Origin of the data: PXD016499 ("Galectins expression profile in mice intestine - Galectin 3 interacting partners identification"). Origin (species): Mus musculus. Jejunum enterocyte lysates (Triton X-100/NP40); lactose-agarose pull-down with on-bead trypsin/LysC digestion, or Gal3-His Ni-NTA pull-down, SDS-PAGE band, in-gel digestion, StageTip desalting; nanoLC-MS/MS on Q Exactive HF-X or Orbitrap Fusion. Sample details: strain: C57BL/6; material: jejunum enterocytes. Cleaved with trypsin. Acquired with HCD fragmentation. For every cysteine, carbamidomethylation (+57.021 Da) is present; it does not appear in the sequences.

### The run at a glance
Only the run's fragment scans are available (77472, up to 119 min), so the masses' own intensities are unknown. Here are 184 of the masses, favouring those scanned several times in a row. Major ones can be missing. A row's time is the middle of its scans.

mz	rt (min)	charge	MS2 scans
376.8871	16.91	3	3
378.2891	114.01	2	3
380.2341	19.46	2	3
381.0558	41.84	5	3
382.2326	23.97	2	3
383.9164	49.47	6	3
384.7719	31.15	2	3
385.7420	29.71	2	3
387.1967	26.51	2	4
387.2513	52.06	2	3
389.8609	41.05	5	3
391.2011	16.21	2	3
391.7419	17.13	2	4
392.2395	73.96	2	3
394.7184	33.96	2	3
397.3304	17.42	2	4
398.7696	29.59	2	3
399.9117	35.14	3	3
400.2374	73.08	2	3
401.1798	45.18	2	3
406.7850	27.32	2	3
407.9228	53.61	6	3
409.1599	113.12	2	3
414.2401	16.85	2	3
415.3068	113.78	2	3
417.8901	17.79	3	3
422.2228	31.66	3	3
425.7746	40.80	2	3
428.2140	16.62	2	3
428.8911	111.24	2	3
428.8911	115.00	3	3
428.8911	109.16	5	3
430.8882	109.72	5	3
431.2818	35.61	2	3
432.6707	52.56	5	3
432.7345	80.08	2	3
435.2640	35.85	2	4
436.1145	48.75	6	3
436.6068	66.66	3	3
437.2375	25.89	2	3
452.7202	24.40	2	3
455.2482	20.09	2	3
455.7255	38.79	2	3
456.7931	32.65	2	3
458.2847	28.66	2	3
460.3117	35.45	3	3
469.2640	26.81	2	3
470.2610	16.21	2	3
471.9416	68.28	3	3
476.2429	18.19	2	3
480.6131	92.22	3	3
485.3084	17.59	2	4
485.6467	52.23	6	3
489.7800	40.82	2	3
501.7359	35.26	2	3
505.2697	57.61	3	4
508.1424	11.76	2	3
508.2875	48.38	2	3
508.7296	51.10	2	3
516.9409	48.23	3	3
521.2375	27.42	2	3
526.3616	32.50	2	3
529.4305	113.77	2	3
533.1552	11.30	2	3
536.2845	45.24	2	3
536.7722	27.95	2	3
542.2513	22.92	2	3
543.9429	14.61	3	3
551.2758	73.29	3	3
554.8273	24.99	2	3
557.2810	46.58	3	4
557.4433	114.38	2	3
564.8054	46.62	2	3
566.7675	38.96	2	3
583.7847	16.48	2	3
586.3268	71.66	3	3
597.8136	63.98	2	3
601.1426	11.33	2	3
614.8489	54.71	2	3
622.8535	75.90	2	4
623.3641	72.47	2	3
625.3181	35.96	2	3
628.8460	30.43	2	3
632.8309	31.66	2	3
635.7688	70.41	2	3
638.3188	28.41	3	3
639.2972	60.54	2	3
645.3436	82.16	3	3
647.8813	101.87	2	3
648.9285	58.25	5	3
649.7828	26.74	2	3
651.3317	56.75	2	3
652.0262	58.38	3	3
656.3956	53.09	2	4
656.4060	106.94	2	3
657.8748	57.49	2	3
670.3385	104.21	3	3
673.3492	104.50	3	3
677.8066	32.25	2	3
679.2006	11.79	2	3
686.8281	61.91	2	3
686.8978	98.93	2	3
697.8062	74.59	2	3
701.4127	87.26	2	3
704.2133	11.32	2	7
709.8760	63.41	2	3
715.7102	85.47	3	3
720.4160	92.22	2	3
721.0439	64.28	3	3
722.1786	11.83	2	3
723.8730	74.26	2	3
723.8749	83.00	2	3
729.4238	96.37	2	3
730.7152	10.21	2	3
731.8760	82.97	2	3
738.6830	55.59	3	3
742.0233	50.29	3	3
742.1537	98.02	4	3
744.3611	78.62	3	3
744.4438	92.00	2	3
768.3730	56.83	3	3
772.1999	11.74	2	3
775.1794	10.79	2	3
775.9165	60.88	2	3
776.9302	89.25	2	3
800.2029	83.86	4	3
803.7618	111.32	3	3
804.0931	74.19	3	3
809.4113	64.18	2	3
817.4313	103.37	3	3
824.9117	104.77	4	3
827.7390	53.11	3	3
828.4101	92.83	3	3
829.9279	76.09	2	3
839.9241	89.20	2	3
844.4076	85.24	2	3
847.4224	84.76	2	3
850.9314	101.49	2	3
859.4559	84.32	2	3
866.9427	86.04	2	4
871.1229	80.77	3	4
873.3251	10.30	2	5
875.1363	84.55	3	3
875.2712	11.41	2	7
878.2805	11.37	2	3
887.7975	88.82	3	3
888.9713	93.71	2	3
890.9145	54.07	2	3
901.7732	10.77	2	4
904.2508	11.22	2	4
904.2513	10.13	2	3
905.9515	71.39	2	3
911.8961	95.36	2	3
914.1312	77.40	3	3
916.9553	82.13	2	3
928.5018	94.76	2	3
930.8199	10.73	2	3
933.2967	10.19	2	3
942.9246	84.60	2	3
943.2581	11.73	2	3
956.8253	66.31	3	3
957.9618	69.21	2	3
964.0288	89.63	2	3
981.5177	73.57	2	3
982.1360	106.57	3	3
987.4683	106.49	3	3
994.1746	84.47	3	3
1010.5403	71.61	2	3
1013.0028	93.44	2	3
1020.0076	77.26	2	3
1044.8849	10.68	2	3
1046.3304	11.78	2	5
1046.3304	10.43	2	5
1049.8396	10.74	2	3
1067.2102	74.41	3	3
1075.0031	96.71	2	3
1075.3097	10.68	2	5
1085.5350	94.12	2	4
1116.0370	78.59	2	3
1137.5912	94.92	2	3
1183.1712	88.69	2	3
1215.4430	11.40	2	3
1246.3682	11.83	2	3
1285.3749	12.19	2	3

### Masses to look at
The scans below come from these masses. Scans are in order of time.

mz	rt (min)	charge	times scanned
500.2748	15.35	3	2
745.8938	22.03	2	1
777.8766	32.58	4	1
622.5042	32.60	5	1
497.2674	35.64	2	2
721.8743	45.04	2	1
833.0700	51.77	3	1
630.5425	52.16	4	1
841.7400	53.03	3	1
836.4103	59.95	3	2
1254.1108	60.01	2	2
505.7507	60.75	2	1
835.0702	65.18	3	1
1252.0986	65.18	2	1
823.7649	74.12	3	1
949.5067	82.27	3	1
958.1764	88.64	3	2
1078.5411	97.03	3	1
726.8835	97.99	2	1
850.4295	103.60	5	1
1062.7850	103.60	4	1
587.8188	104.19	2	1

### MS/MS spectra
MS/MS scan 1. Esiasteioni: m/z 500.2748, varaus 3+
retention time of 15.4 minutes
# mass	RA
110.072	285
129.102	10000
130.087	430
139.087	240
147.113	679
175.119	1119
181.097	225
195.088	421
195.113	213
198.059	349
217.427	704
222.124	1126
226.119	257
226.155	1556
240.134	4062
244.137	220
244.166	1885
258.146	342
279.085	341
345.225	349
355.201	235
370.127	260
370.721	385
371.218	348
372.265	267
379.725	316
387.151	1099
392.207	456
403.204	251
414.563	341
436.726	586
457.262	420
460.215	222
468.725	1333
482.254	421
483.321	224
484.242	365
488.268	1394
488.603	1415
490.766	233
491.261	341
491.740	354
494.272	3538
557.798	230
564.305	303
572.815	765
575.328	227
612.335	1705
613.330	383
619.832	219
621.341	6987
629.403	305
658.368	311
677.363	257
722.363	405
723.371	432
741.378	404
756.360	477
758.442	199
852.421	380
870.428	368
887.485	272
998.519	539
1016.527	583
Interpreted peaks: 129.102 (y1-H2O+); 621.341 (y10++); 240.134 (b2-H2O+); 494.272 (p-H2O+++); 244.166 (y2+); 612.335 (b5+); 226.155 (y2-H2O+); 572.815 (y9++); 147.113 (y1+); 1016.527 (y8+); 998.519 (b8+); 723.371 (b6-H2O+); 130.087 (y1-NH3+); 457.262 (y11+++); 741.378 (b6+); 370.721 (y6-H2O++); 852.421 (b7-H2O+); 870.428 (b7+); 484.242 (int(PKEE)); 258.146 (b2+); 414.563 (y10+++); 379.725 (y6++); 629.403 (y5+); 564.305 (y9-NH3++); 887.485 (y7+); 372.265 (y3+); 355.201 (b3+); 758.442 (y6+)
Best match: EKPKEEEKEKPK
Match confidence: near certain, 99%

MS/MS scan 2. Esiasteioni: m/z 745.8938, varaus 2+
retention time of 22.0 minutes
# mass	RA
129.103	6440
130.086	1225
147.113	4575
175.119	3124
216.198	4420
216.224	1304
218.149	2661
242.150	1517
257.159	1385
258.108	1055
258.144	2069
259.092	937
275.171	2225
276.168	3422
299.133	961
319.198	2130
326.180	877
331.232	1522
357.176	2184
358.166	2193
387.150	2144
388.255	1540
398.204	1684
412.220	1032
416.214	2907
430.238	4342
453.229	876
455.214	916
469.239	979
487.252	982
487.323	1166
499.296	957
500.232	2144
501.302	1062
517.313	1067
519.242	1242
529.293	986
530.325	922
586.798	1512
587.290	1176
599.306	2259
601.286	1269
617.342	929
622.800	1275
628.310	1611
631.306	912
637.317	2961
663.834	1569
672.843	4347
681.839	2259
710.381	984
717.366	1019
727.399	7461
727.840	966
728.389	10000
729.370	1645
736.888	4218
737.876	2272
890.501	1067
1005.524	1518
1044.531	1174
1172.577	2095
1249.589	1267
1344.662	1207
Interpreted peaks: 129.103 (y1-H2O+); 147.113 (y1+); 672.843 (b12++); 430.238 (y4-NH3+); 736.888 (p-H2O++); 637.317 (b11++); 416.214 (int(SSLQ)); 218.149 (y2+); 681.839 (y12++); 319.198 (y3+); 1172.577 (b10+); 628.310 (b11-H2O++); 663.834 (b12-H2O++); 1005.524 (y9+); 586.798 (b10++); 601.286 (b5+); 1249.589 (y11+); 130.086 (y1-NH3+); 1344.662 (b12+); 1044.531 (b9+); 890.501 (y8+); 717.366 (y7-NH3+)
Best match: KLEDDRSSLQTAK
Match confidence: near certain, 99%

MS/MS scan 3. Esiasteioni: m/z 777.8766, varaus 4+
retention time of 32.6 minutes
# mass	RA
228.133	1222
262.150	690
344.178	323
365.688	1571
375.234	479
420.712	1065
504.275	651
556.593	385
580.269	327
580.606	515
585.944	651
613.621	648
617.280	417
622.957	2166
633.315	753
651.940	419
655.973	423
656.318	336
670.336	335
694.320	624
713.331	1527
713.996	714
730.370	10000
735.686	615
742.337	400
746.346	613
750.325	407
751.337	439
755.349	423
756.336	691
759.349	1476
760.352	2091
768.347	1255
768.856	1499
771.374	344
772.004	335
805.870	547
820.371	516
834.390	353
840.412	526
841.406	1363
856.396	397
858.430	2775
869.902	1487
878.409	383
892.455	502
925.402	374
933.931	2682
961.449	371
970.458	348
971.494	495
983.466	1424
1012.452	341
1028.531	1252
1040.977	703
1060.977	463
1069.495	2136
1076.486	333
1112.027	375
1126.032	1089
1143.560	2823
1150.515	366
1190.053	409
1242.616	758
Interpreted peaks: 730.370 (y6+); 1143.560 (y10+); 858.430 (y7+); 933.931 (b18++); 622.957 (b18+++); 1069.495 (b21++); 365.688 (y6++); 713.331 (b21+++); 869.902 (b17++); 983.466 (b19++); 841.406 (y7-NH3+); 1028.531 (y9+); 228.133 (b2+); 1126.032 (b22++); 420.712 (y7-H2O++); 1242.616 (y11+); 633.315 (y5+); 1040.977 (b20++); 262.150 (y2+); 504.275 (y4+); 694.320 (b20+++); 805.870 (b15++); 840.412 (y7-H2O+); 580.606 (b17+++ M+1); 892.455 (b8+); 375.234 (y3+); 1060.977 (b21-NH3++); 655.973 (b19+++); 1190.053 (b23++); 556.593 (b16+++); 834.390 (b16++); 580.269 (b17+++)
Best match: VQLGKDNHHQGSHGDGAQVN[+0.9840]GIQPEEISR
Match confidence: near certain, 99%

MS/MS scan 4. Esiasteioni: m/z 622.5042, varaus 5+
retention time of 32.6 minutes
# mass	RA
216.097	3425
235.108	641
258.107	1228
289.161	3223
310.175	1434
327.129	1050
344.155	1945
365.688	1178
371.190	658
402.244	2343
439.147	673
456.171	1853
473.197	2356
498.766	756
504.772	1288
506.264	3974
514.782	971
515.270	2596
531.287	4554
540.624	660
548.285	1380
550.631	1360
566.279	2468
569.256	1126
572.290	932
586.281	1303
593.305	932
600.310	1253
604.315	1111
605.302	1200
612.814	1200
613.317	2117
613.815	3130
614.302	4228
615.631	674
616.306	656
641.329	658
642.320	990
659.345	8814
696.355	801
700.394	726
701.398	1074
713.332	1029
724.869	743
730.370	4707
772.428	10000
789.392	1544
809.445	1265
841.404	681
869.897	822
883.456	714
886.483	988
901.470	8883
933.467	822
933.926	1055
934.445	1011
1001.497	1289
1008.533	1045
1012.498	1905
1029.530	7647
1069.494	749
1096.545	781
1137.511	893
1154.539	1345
Same neutral mass and time as scan 3, whose b17++, b18++, b21++, b21+++, y6+ and y6++ are here too. So this is probably the same peptide, though this scan can't settle it alone.
Interpreted peaks: no assignments
Best match: unassigned

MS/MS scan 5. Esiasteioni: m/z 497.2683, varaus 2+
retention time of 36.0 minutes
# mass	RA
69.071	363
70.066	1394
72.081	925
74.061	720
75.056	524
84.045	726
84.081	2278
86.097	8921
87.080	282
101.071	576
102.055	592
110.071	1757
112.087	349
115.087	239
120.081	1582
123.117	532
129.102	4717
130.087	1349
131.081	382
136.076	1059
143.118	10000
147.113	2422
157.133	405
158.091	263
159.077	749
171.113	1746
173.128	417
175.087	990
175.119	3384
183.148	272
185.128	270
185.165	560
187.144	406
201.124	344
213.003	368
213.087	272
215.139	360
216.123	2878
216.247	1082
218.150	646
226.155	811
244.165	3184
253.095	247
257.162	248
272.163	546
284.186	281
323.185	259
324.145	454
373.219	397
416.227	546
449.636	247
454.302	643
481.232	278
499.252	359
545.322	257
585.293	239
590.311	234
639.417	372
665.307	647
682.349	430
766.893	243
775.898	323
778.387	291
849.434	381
Interpreted peaks: no assignments
Best match: unknown

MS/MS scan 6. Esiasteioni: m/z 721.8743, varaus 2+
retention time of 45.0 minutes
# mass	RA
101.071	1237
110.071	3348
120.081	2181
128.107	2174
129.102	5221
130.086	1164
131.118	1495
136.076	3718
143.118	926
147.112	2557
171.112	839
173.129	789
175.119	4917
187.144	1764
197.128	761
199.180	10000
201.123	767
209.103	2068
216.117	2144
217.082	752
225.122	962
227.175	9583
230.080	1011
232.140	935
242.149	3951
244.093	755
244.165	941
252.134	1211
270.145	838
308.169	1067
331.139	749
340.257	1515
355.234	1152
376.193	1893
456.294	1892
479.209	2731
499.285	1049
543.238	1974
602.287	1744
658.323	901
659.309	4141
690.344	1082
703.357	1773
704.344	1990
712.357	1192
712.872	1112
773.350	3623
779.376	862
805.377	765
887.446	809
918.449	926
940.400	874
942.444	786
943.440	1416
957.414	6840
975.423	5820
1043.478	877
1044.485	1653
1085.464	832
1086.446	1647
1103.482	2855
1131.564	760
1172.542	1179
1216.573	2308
Interpreted peaks: 199.180 (a2+); 227.175 (b2+); 957.414 (y8-H2O+); 975.423 (y8+); 175.119 (y1+); 659.309 (y6+); 242.149 (int(IQ)); 773.350 (y7+); 1103.482 (y9+); 479.209 (y8-H2O++); 1216.573 (y10+); 543.238 (y9-H2O++); 376.193 (y3+); 602.287 (y5+); 340.257 (b3+); 101.071 (imm. Q); 355.234 (int(IIQ)); 712.872 (p-H2O++); 1085.464 (y9-H2O+); 217.082 (int(ES)); 331.139 (int(QW[+15.9949]))
Best match: LIIQW[+15.9949]NGPESNR
Match confidence: very likely, 90%

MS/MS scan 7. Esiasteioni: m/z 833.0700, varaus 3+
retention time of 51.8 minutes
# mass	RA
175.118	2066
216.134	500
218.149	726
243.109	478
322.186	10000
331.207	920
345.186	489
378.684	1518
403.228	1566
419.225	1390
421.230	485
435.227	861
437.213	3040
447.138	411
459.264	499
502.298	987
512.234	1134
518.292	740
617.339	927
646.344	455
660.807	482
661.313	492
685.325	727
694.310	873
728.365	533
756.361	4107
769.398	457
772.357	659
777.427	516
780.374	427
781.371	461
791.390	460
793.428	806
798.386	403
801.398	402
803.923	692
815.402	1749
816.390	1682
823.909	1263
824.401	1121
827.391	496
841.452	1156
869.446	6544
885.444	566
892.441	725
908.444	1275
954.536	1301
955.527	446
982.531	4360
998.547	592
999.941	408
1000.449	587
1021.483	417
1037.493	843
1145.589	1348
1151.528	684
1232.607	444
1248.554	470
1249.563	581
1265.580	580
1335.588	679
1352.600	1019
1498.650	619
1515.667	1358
Interpreted peaks: no assignments
Best match: no confident match

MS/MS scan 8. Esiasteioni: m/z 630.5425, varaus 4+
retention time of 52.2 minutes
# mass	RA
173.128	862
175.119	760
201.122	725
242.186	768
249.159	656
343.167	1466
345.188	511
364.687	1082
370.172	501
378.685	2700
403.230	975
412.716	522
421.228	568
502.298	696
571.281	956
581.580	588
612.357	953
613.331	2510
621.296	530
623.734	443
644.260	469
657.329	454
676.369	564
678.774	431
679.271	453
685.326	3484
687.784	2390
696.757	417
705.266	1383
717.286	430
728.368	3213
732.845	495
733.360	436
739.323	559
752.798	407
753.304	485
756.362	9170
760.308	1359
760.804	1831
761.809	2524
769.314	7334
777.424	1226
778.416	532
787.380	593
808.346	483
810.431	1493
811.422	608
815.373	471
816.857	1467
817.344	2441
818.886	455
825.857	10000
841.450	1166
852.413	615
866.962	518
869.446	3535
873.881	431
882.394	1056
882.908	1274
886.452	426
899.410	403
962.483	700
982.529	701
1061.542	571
Interpreted peaks: 825.857 (y14++); 756.362 (b7+); 769.314 (y13++); 869.446 (b8+); 685.326 (b6+); 728.368 (a7+); 378.685 (b7++); 613.331 (y6-NH3+); 817.344 (y14-NH3++); 687.784 (y12++); 760.804 (y13-NH3++); 816.857 (y14-H2O++); 343.167 (b6++); 760.308 (y13-H2O++); 777.424 (y7+); 841.450 (a8+); 882.394 (y15++); 403.230 (y4+); 571.281 (b5+); 201.122 (y2-NH3+); 982.529 (b9+); 502.298 (y5+); 852.413 (b8-NH3+); 345.188 (b3+); 370.172 (b7-NH3++); 644.260 (y11++); 657.329 (a6+); 679.271 (y12-NH3++); 678.774 (y12-H2O++); 873.881 (y15-NH3++)
Best match: TSRPENAIIYSNNEDFQVGQAK with a calcium ion in place of two protons (+37.947 Da); the site is not settled
Match confidence: very likely, 90%

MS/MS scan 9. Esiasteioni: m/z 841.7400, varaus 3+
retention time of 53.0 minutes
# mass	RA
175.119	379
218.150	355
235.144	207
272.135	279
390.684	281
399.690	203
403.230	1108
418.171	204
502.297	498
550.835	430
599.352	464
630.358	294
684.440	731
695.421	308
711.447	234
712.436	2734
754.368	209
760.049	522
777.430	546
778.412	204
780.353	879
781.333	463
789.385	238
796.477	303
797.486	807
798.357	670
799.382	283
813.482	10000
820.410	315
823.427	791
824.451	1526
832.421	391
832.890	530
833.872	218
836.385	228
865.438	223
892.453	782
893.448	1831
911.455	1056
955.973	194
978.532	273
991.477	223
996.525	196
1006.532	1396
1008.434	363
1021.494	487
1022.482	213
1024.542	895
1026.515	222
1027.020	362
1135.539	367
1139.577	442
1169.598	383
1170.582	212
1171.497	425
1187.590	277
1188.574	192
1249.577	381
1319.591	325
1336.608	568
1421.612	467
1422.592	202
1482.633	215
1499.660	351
Compared with scan 8, this peptide measures about 4.06 Da heavier. Shared peaks include that scan's y4+, y5+ and y7+.
Interpreted peaks: 893.448 (b8-H2O+); 1006.532 (b9-H2O+); 403.230 (y4+); 911.455 (b8+); 1024.542 (b9+); 780.353 (b7-H2O+); 892.453 (y8+); 1336.608 (y12+); 777.430 (y7+); 502.297 (y5+); 1021.494 (y9+); 1169.598 (b10-H2O+); 1249.577 (y11+); 1135.539 (y10+); 218.150 (y2+); 1499.660 (y13+); 1319.591 (y12-NH3+); 630.358 (y6+); 390.684 (b7-H2O++); 1187.590 (b10+); 1482.633 (y13-NH3+); 1170.582 (b10-NH3+); 399.690 (b7++); 955.973 (y17++)
Best match: [+42.0106]-TSRPENAIIYSNNEDFQVGQAK
Match confidence: likely, 80%

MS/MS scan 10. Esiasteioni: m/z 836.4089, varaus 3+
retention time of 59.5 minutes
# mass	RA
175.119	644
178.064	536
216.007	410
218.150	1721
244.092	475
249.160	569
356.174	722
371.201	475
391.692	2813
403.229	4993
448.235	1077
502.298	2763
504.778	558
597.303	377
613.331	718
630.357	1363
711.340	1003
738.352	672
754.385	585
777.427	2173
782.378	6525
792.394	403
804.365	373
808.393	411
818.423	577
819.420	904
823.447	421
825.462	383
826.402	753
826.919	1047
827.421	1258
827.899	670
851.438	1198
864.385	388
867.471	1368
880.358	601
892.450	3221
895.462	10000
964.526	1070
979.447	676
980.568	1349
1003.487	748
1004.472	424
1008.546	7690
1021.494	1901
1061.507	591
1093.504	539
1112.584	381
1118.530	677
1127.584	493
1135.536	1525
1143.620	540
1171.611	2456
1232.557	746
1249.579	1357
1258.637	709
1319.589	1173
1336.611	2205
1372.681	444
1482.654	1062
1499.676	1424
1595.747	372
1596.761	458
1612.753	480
Relative to scan 8, this peptide measures about 11.94 Da lighter. Shared peaks include that scan's y4+, y5+ and y7+.
Interpreted peaks: 895.462 (b8+); 1008.546 (b9+); 782.378 (b7+); 403.229 (y4+); 892.450 (y8+); 391.692 (b7++); 502.298 (y5+); 1171.611 (b10+); 1336.611 (y12+); 777.427 (y7+); 1021.494 (y9+); 218.150 (y2+); 1135.536 (y10+); 1499.676 (y13+); 867.471 (a8+); 630.357 (y6+); 1249.579 (y11+); 1319.589 (y12-NH3+); 448.235 (b8++); 1482.654 (y13-NH3+); 711.340 (b6+); 1003.487 (y9-H2O+); 1232.557 (y11-NH3+); 356.174 (b6++); 613.331 (y6-NH3+); 1258.637 (b11+); 754.385 (a7+); 504.778 (b9++); 1143.620 (a10+); 1612.753 (y14+); 244.092 (int(EN)); 371.201 (b3+); 1372.681 (b12+); 1004.472 (y9-NH3+); 808.393 (b14++); 597.303 (b5+)
Best match: [+26.0157]-TSRPENAIIYSNNEDFQVGQAK
Match confidence: likely, 80%

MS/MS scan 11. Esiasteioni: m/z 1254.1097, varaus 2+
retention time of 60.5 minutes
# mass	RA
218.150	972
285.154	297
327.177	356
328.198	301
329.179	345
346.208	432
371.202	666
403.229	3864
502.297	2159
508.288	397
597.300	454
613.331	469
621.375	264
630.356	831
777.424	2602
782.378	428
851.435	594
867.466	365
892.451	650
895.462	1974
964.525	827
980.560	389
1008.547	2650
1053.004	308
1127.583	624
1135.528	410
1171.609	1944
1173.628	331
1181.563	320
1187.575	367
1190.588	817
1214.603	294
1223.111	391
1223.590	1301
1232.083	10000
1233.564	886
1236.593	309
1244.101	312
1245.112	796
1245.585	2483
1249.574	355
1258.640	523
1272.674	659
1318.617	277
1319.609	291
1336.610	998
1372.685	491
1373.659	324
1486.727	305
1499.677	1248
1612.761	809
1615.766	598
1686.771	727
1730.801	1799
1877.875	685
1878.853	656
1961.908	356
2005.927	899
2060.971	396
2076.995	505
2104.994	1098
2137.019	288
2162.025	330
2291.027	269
Relative to scan 8, this peptide measures about 11.94 Da lighter. The peaks in common include that scan's y4+, y5+ and y7+.
Interpreted peaks: 403.229 (y4+); 1008.547 (b9+); 777.424 (y7+); 502.297 (y5+); 895.462 (b8+); 1171.609 (b10+); 1730.801 (b15+); 1499.677 (y13+); 2104.994 (b18+); 1336.610 (y12+); 218.150 (y2+); 2005.927 (b17+); 630.356 (y6+); 1190.588 (y21++); 1612.761 (y14+); 1245.112 (p-H2O++); 1877.875 (b16+); 371.202 (b3+); 892.451 (y8+); 1615.766 (b14+); 1258.640 (b11+); 2076.995 (a18+); 1372.685 (b12+); 613.331 (y6-NH3+); 597.300 (b5+); 346.208 (y3+); 782.378 (b7+); 1135.528 (y10+); 867.466 (a8+); 1249.574 (y11+); 329.179 (y3-NH3+); 2162.025 (b19+); 1181.563 (y21-H2O++); 1053.004 (b18++); 1486.727 (b13+); 328.198 (y3-H2O+); 285.154 (int(QVG)); 2137.019 (y19+)
Best match: [+26.0157]-TSRPENAIIYSNNEDFQVGQAK
Match confidence: toss-up, 60%

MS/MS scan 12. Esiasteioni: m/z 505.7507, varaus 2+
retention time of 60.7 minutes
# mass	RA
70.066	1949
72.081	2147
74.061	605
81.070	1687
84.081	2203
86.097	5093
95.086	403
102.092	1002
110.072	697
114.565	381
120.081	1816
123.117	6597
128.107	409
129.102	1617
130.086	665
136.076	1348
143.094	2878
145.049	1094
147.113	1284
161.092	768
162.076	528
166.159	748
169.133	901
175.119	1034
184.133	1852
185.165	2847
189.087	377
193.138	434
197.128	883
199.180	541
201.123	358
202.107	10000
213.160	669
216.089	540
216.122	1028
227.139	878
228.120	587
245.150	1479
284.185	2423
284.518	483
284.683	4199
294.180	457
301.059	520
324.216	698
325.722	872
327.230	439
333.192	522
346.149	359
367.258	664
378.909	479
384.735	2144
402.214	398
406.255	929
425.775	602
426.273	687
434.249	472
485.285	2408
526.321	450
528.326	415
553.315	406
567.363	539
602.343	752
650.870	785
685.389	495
Interpreted peaks: 86.097 (imm. L/I); 485.285 (y4-H2O+); 84.081 (imm. K-NH3); 120.081 (imm. F); 129.102 (y1-H2O+); 147.113 (y1+); 161.092 (a2+); 130.086 (y1-NH3+); 74.061 (a1+); 333.192 (y2+); 189.087 (b2+)
Best match: TSDFGGLWK
Match confidence: very likely, 90%

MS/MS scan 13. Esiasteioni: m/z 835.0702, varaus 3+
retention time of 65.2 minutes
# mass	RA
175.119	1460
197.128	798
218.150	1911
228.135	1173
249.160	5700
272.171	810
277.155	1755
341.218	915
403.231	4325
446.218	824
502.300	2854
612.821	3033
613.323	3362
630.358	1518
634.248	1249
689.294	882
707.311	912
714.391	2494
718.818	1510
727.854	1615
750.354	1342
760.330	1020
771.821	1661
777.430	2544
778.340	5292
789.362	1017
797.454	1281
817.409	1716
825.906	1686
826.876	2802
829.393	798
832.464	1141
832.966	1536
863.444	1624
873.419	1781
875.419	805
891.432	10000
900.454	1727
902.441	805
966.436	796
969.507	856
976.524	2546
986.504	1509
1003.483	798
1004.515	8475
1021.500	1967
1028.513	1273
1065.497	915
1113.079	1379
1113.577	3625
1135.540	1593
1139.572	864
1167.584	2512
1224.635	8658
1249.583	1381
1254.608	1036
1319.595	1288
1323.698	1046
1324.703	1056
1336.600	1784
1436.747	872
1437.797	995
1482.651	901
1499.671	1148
Compared with scan 8, this peptide measures about 15.95 Da lighter. The peaks in common include that scan's y4+, y5+ and y7+.
Interpreted peaks: 891.432 (b8+); 1004.515 (b9+); 249.160 (int(IY-CO)); 778.340 (b7+); 403.231 (y4+); 613.323 (y6-NH3+); 502.300 (y5+); 976.524 (a9+); 777.430 (y7+); 1167.584 (b10+); 1021.500 (y9+); 218.150 (y2+); 1336.600 (y12+); 873.419 (b8-H2O+); 277.155 (int(IY)); 1135.540 (y10+); 630.358 (y6+); 986.504 (b9-H2O+); 1249.583 (y11+); 750.354 (y13++); 1319.595 (y12-NH3+); 228.135 (int(QV)); 1499.671 (y13+); 1254.608 (b11+); 760.330 (b7-H2O+); 707.311 (b6+); 1482.651 (y13-NH3+); 689.294 (b6-H2O+); 446.218 (b8++); 875.419 (y8-NH3+); 1003.483 (y9-H2O+); 829.393 (p-NH3+++)
Best match: TSRPENAIIYSNNEDFQVGQAK with a sodium ion in place of a proton (+21.982 Da); the site is not settled
Match confidence: very likely, 90%

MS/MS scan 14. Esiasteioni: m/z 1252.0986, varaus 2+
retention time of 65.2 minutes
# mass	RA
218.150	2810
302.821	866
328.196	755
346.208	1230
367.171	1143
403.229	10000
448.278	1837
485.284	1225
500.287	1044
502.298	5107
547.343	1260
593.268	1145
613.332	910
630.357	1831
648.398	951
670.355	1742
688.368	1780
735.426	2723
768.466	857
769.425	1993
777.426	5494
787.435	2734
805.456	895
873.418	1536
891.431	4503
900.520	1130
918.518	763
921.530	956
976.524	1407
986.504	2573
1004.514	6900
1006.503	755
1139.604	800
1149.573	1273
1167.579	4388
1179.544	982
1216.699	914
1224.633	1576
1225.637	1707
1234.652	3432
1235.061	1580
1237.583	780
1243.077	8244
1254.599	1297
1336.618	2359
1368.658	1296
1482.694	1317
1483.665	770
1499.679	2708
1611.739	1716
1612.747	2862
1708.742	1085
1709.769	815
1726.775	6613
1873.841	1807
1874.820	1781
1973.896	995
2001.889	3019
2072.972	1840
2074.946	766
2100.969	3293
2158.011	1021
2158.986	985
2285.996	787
Same neutral mass as scan 13, in a different charge state and at about the same time. Recurring here: that scan's b11+, y2+, y4+, y5+, y6+, y7+, y12+ and y13+.
Interpreted peaks: 403.229 (y4+); 1243.077 (p-H2O++); 1004.514 (b9+); 1726.775 (b15+); 777.426 (y7+); 502.298 (y5+); 891.431 (b8+); 1167.579 (b10+); 2100.969 (b18+); 2001.889 (b17+); 1612.747 (y14+); 218.150 (y2+); 1499.679 (y13+); 986.504 (b9-H2O+); 1336.618 (y12+); 2072.972 (a18+); 630.357 (y6+); 1873.841 (b16+); 1611.739 (b14+); 873.418 (b8-H2O+); 976.524 (a9+); 1482.694 (b13+); 1254.599 (b11+); 1368.658 (b12+); 1149.573 (b10-H2O+); 346.208 (y3+); 593.268 (b5+); 1708.742 (b15-H2O+); 2158.011 (b19+); 1973.896 (a17+); 2158.986 (y19+); 613.332 (y6-NH3+); 1237.583 (b11-NH3+); 328.196 (y3-H2O+)
Best match: TSRPENAIIYSNNEDFQVGQAK and a sodium ion in place of a proton (+21.982 Da), position not fixed by the fragments
Match confidence: very likely, 90%

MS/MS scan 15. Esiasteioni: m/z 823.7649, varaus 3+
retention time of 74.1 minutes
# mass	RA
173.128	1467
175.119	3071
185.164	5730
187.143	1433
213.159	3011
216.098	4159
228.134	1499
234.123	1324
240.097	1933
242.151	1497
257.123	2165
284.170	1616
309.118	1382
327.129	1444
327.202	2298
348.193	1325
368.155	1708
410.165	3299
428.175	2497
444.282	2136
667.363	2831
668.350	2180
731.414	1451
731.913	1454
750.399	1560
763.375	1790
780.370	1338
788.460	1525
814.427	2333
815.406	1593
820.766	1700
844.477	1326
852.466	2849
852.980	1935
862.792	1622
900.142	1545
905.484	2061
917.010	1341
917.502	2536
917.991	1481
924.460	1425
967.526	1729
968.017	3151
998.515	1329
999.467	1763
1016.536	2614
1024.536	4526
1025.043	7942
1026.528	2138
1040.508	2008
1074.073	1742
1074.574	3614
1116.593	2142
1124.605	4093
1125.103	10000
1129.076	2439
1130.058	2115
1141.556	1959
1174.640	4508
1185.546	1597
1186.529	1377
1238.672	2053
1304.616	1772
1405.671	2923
Interpreted peaks: 185.164 (a2+); 213.159 (b2+); 1405.671 (y11+); 1129.076 (y18++); 327.202 (b3+); 1040.508 (y8+); 1141.556 (y9+); 1304.616 (y10+); 284.170 (y2+); 750.399 (b13-NH3++); 998.515 (y16++)
Best match: VLNFILQHVTYTSTEYYLHK
Match confidence: very likely, 90%

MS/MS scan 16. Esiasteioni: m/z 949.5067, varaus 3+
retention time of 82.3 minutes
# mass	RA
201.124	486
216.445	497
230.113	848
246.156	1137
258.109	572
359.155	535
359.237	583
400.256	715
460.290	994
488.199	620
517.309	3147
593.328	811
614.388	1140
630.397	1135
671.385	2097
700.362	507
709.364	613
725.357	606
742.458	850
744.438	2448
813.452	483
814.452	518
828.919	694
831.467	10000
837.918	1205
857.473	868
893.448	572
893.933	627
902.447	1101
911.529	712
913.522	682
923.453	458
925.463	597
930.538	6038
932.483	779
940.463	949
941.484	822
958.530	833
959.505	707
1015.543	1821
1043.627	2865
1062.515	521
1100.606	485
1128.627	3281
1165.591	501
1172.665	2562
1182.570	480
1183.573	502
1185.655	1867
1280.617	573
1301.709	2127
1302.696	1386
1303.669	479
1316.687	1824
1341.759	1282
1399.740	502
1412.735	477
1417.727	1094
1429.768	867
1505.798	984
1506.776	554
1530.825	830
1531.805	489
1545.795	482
Interpreted peaks: 831.467 (y8+); 930.538 (y9+); 1128.627 (b11+); 517.309 (y5+); 1043.627 (y10+); 1172.665 (y11+); 744.438 (y7+); 1301.709 (y12+); 1185.655 (b12+); 1316.687 (b13+); 1015.543 (b10+); 837.918 (b16++); 614.388 (b6+); 246.156 (y2+); 630.397 (y6+); 902.447 (b17++); 1417.727 (b14+); 460.290 (y4+); 857.473 (b8+); 1429.768 (y13+); 742.458 (b7+); 230.113 (int(TQ)); 958.530 (b9+); 1530.825 (y14+); 941.484 (b9-NH3+); 593.328 (b12++); 400.256 (b4+); 828.919 (b16-H2O++); 913.522 (y9-NH3+); 893.933 (b17-NH3++); 488.199 (int(TQEE)); 709.364 (b14++); 359.237 (y3+); 258.109 (int(QE)); 893.448 (b17-H2O++); 359.155 (int(TQE)); 814.452 (y8-NH3+); 700.362 (b14-H2O++); 1399.740 (b14-H2O+); 1165.591 (b22++); 813.452 (y8-H2O+); 1545.795 (b15+); 1412.735 (y13-NH3+)
Best match: KGTITIQDTGIGMTQEELVSNLGTIAR
Match confidence: near certain, 99%

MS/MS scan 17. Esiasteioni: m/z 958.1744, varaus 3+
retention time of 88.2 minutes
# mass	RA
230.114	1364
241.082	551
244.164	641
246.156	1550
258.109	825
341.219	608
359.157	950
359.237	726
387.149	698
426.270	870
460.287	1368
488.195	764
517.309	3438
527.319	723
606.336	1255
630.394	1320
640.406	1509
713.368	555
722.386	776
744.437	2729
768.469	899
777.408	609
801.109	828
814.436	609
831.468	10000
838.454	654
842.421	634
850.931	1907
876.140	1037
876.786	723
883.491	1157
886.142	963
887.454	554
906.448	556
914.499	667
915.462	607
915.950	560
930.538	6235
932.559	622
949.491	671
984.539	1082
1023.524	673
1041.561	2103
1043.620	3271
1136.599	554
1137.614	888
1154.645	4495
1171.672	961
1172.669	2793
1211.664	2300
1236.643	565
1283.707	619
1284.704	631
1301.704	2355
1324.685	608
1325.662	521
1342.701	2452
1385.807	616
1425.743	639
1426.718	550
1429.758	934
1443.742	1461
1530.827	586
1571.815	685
Against scan 16, the neutral mass is about 26.00 Da heavier. Recurring here: that scan's y7+, y8+, y9+, y10+, y11+, y12+, y13+ and y14+. Shifted by that mass: scan 16's b4+ to 426.270, b6+ to 640.406, b7+ to 768.469, b8+ to 883.491, b9+ to 984.539.
Interpreted peaks: 831.468 (y8+); 930.538 (y9+); 1154.645 (b11+); 517.309 (y5+); 1043.620 (y10+); 1172.669 (y11+); 744.437 (y7+); 1342.701 (b13+); 1301.704 (y12+); 1211.664 (b12+); 1041.561 (b10+); 850.931 (b16++); 246.156 (y2+); 640.406 (b6+); 1443.742 (b14+); 460.287 (y4+); 230.114 (int(TQ)); 630.394 (y6+); 606.336 (b12++); 883.491 (b8+); 984.539 (b9+); 359.157 (int(TQE)); 1429.758 (y13+); 768.469 (b7+); 1137.614 (b11-NH3+); 426.270 (b4+); 258.109 (int(QE)); 722.386 (b14++); 359.237 (y3+); 527.319 (b5+); 387.149 (int(QEE)); 1571.815 (b15+); 1425.743 (b14-H2O+); 842.421 (b16-NH3++); 1284.704 (y12-H2O+ M+1); 1283.707 (y12-H2O+); 814.436 (y8-NH3+); 777.408 (b15-H2O++); 1324.685 (b13-H2O+); 915.462 (b17++); 1530.827 (y14+); 906.448 (b17-H2O++); 713.368 (b14-H2O++); 1426.718 (b14-NH3+); 1325.662 (b13-NH3+)
Best match: [+26.0157]-KGTITIQDTGIGMTQEELVSNLGTIAR
Match confidence: likely, 80%

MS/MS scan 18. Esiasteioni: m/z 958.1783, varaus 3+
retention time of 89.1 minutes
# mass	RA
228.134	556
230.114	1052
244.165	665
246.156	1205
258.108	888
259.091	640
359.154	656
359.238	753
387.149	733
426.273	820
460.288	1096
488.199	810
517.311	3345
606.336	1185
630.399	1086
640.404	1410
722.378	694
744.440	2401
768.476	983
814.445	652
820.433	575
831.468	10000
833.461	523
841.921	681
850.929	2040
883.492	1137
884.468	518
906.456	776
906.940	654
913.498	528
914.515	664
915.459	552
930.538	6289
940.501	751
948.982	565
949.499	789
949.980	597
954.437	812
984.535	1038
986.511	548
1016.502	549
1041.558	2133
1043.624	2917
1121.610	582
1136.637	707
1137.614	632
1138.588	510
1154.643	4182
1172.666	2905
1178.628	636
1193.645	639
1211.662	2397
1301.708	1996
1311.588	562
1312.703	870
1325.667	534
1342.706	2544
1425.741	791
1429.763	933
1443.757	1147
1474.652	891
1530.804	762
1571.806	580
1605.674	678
Relative to scan 16, the neutral mass is about 26.01 Da heavier. Shared peaks include scan 16's y7+, y8+, y9+, y10+, y11+, y12+, y13+ and y14+. Moved by the same mass: scan 16's b4+ to 426.273, b6+ to 640.404, b8+ to 883.492, b9+ to 984.535, b10+ to 1041.558.
Interpreted peaks: 831.468 (y8+); 930.538 (y9+); 1154.643 (b11+); 517.311 (y5+); 1043.624 (y10+); 1172.666 (y11+); 1342.706 (b13+); 744.440 (y7+); 1211.662 (b12+); 1041.558 (b10+); 850.929 (b16++); 1301.708 (y12+); 640.404 (b6+); 246.156 (y2+); 606.336 (b12++); 1443.757 (b14+); 883.492 (b8+); 460.288 (y4+); 630.399 (y6+); 230.114 (int(TQ)); 984.535 (b9+); 1429.763 (y13+); 258.108 (int(QE)); 426.273 (b4+); 488.199 (int(TQEE)); 1425.741 (b14-H2O+); 906.456 (b17-H2O++); 1530.804 (y14+); 359.238 (y3+); 387.149 (int(QEE)); 1136.637 (b11-H2O+); 722.378 (b14++); 841.921 (b16-H2O++); 359.154 (int(TQE)); 906.940 (b17-NH3++); 814.445 (y8-NH3+); 259.091 (int(EE)); 1193.645 (b12-H2O+); 1137.614 (b11-NH3+); 1571.806 (b15+); 228.134 (int(NL)); 915.459 (b17++); 986.511 (y19-H2O++); 1325.667 (b13-NH3+); 913.498 (y9-NH3+)
Best match: [+26.0157]-KGTITIQDTGIGMTQEELVSNLGTIAR
Match confidence: likely, 75%

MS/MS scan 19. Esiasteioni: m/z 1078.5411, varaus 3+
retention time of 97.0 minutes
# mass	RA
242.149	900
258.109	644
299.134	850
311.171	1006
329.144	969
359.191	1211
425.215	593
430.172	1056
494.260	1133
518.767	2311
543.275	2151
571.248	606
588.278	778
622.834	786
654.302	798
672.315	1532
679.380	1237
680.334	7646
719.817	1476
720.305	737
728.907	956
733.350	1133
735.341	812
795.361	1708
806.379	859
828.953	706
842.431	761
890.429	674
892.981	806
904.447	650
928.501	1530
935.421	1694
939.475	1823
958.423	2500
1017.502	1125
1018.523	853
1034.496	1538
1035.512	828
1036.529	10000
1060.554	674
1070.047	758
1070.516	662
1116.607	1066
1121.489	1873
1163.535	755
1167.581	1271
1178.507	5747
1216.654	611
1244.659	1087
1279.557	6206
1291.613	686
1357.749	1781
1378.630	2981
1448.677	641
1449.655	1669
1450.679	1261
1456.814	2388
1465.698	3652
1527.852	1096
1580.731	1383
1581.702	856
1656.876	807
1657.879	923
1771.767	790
Interpreted peaks: 680.334 (y6+); 1279.557 (y11+); 1178.507 (y10+); 1378.630 (y12+); 958.423 (y8+); 1456.814 (b14+); 1121.489 (y9+); 1357.749 (b13+); 795.361 (y7+); 1449.655 (y13+); 928.501 (b18++); 679.380 (b13++); 1527.852 (b15+); 1244.659 (b12+); 329.144 (int(AEQ)); 728.907 (b14++); 1657.879 (b16+ M+1); 242.149 (b3+); 1656.876 (b16+); 892.981 (b17++); 622.834 (b12++); 828.953 (b16++); 258.109 (int(EQ))
Best match: AGLVGPELHEQLLVAEQAVTGYYDPFSSSR
Match confidence: very likely, 90%
Probable co-eluting peptide: NPVNYFAEVEQM[+15.9949]AFDPSNMPPGIEPSPDK (3+), giving 311.171 (b3+); 359.191 (y3+); 425.215 (b4+); 543.275 (y5+); 588.278 (b5+); 672.315 (y6+); 735.341 (b6+); 806.379 (b7+); 935.421 (b8+); 939.475 (y9+); 1034.496 (b9+); 1036.529 (y10+); 1163.535 (b10+); 1465.698 (y14+); 1580.731 (y15+); 1771.767 (b15+)

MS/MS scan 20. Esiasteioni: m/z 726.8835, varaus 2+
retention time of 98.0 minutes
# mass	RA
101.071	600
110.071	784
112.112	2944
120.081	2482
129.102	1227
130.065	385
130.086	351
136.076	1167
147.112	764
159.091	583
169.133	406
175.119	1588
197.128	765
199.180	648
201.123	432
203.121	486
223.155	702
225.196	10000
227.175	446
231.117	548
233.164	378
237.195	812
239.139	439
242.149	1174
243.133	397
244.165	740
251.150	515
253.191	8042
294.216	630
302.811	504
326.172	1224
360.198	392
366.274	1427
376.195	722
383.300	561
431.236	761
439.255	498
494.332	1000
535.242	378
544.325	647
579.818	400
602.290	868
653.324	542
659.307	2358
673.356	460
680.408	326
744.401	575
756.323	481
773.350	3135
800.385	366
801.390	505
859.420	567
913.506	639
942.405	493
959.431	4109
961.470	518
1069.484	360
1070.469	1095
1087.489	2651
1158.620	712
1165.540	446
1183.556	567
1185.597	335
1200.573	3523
Relative to scan 6, the neutral mass is about 10.02 Da heavier. Recurring here: that scan's y1+, y3+, y5+, y6+ and y7+.
Interpreted peaks: 225.196 (a2+); 253.191 (b2+); 959.431 (y8+); 1200.573 (y10+); 773.350 (y7+); 112.112 (a1+); 1087.489 (y9+); 659.307 (y6+); 175.119 (y1+); 366.274 (b3+); 242.149 (int(IQ)); 1070.469 (y9-NH3+); 494.332 (b4+); 602.290 (y5+); 376.195 (y3+); 199.180 (int(II-CO)); 101.071 (imm. Q); 159.091 (imm. W); 1183.556 (y10-NH3+); 942.405 (y8-NH3+); 756.323 (y7-NH3+); 227.175 (int(II)); 535.242 (y9-H2O++); 1069.484 (y9-H2O+); 680.408 (b5+)
Best match: [+26.0157]-LIIQWNGPESNR
Match confidence: likely, 80%

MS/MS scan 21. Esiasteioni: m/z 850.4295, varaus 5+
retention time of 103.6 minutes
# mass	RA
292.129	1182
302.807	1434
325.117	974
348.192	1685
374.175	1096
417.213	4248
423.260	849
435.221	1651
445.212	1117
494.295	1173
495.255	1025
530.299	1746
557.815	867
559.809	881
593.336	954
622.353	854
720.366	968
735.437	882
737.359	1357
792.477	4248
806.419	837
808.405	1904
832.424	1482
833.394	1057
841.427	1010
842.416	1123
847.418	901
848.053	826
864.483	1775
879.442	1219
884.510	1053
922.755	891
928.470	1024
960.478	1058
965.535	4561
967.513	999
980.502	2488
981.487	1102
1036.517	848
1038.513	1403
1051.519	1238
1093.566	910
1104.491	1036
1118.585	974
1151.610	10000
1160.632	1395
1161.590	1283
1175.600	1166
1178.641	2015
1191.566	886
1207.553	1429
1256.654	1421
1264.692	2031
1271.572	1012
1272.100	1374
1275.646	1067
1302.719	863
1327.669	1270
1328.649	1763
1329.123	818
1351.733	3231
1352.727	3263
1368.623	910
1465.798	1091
Interpreted peaks: 1207.553 (y10+); 374.175 (y9+++); 1465.798 (b13+); 1275.646 (b22-H2O++); 960.478 (y8+); 884.510 (b8+); 495.255 (y4+); 1271.572 (y21++); 593.336 (b11-H2O++); 847.418 (y7+); 1191.566 (y20++); 557.815 (b10-H2O++); 1302.719 (b12+); 1036.517 (y18-H2O++); 848.053 (y21+++)
Best match: GLLDKFPLFTAVYQICYEGRPVTQMLSCLQSHPEHI
Match confidence: very likely, 90%

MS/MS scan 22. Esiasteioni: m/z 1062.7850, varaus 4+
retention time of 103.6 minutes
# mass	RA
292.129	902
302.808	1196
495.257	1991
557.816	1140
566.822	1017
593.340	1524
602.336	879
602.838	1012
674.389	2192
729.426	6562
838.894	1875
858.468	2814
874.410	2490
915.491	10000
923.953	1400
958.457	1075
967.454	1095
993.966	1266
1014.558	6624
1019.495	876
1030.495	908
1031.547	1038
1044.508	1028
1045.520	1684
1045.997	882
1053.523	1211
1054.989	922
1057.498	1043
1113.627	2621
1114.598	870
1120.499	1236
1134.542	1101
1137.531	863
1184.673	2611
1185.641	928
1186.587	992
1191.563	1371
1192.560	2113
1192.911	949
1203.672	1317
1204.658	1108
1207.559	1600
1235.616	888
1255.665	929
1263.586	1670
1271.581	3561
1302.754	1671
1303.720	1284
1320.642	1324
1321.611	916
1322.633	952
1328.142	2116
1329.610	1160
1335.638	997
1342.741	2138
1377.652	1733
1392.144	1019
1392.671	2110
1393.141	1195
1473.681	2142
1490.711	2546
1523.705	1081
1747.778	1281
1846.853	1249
Same neutral mass as scan 21, at another charge and at about the same time. The peaks in common include that scan's y4+, y10+, y20++ and y21++.
Interpreted peaks: 1014.558 (b9-NH3+); 1271.581 (y21++); 674.389 (b6+); 1473.681 (y24++); 1328.142 (y22++); 495.257 (y4+); 1045.520 (y18++); 1302.754 (b12+); 1207.559 (y10+); 593.340 (b11-H2O++); 1191.563 (y20++); 1320.642 (y11+); 1203.672 (b11+); 1120.499 (y9+); 557.816 (b10-H2O++); 1392.144 (y23++); 566.822 (b10++); 602.838 (b11++ M+1); 1186.587 (b20++); 602.336 (b11++)
Best match: GLLDKFPLFTAVYQICYEGRPVTQMLSCLQSHPEHI
Match confidence: very likely, 90%
Probable co-eluting peptide: ILTVEDHYYEGGIGEAVSAAVVGEPGVTVTR (3+), giving 729.426 (y7+); 858.468 (y8+); 915.491 (y9+); 1113.627 (y11+); 1134.542 (b9+); 1263.586 (b10+); 1490.711 (b13+)

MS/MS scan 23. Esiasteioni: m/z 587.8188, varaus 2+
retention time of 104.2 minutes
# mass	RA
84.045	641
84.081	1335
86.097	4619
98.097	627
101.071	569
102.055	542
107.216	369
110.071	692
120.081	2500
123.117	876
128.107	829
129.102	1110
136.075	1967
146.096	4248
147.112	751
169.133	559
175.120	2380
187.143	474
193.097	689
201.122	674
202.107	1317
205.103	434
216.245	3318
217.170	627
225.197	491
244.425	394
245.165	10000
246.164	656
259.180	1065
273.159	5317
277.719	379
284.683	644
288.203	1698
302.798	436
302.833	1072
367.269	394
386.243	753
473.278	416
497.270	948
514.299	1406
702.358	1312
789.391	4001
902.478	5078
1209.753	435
Interpreted peaks: 245.165 (a2+); 273.159 (b2+); 902.478 (y8+); 86.097 (imm. L/I); 789.391 (y7+); 120.081 (imm. F); 175.120 (y1+); 288.203 (y2+); 514.299 (y4+); 702.358 (y6+); 497.270 (y4-NH3+); 386.243 (b3+); 201.122 (int(LS)); 84.045 (imm. E-H2O); 98.097 (a1+); 102.055 (imm. E); 473.278 (b4+)
Best match: [+26.0157]-VFLSGMPELR
Match confidence: very likely, 85%

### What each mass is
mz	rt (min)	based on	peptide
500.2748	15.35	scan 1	EKPKEEEKEKPK
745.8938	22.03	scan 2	KLEDDRSSLQTAK
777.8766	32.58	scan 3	VQLGKDNHHQGSHGDGAQVN[+0.9840]GIQPEEISR
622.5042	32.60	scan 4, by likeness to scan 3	VQLGKDNHHQGSHGDGAQVN[+0.9840]GIQPEEISR
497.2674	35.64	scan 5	unlabelled
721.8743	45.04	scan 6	LIIQW[+15.9949]NGPESNR
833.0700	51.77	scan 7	unlabelled
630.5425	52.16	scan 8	TSRPENAIIYSNNEDFQVGQAK plus a calcium ion in place of two protons (+37.947 Da), site not determined
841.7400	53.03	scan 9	[+42.0106]-TSRPENAIIYSNNEDFQVGQAK (uncertain)
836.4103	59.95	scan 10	[+26.0157]-TSRPENAIIYSNNEDFQVGQAK (uncertain)
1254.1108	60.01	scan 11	[+26.0157]-TSRPENAIIYSNNEDFQVGQAK (uncertain)
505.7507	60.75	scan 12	TSDFGGLWK
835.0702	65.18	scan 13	TSRPENAIIYSNNEDFQVGQAK with a sodium ion in place of a proton (+21.982 Da); the site is not settled
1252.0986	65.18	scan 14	TSRPENAIIYSNNEDFQVGQAK + a sodium ion in place of a proton (+21.982 Da) (site open)
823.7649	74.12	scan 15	VLNFILQHVTYTSTEYYLHK
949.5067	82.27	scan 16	KGTITIQDTGIGMTQEELVSNLGTIAR
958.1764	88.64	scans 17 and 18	[+26.0157]-KGTITIQDTGIGMTQEELVSNLGTIAR (uncertain)
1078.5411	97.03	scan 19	AGLVGPELHEQLLVAEQAVTGYYDPFSSSR
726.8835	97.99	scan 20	[+26.0157]-LIIQWNGPESNR (uncertain)
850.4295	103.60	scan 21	GLLDKFPLFTAVYQICYEGRPVTQMLSCLQSHPEHI
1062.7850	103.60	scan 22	GLLDKFPLFTAVYQICYEGRPVTQMLSCLQSHPEHI
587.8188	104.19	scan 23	[+26.0157]-VFLSGMPELR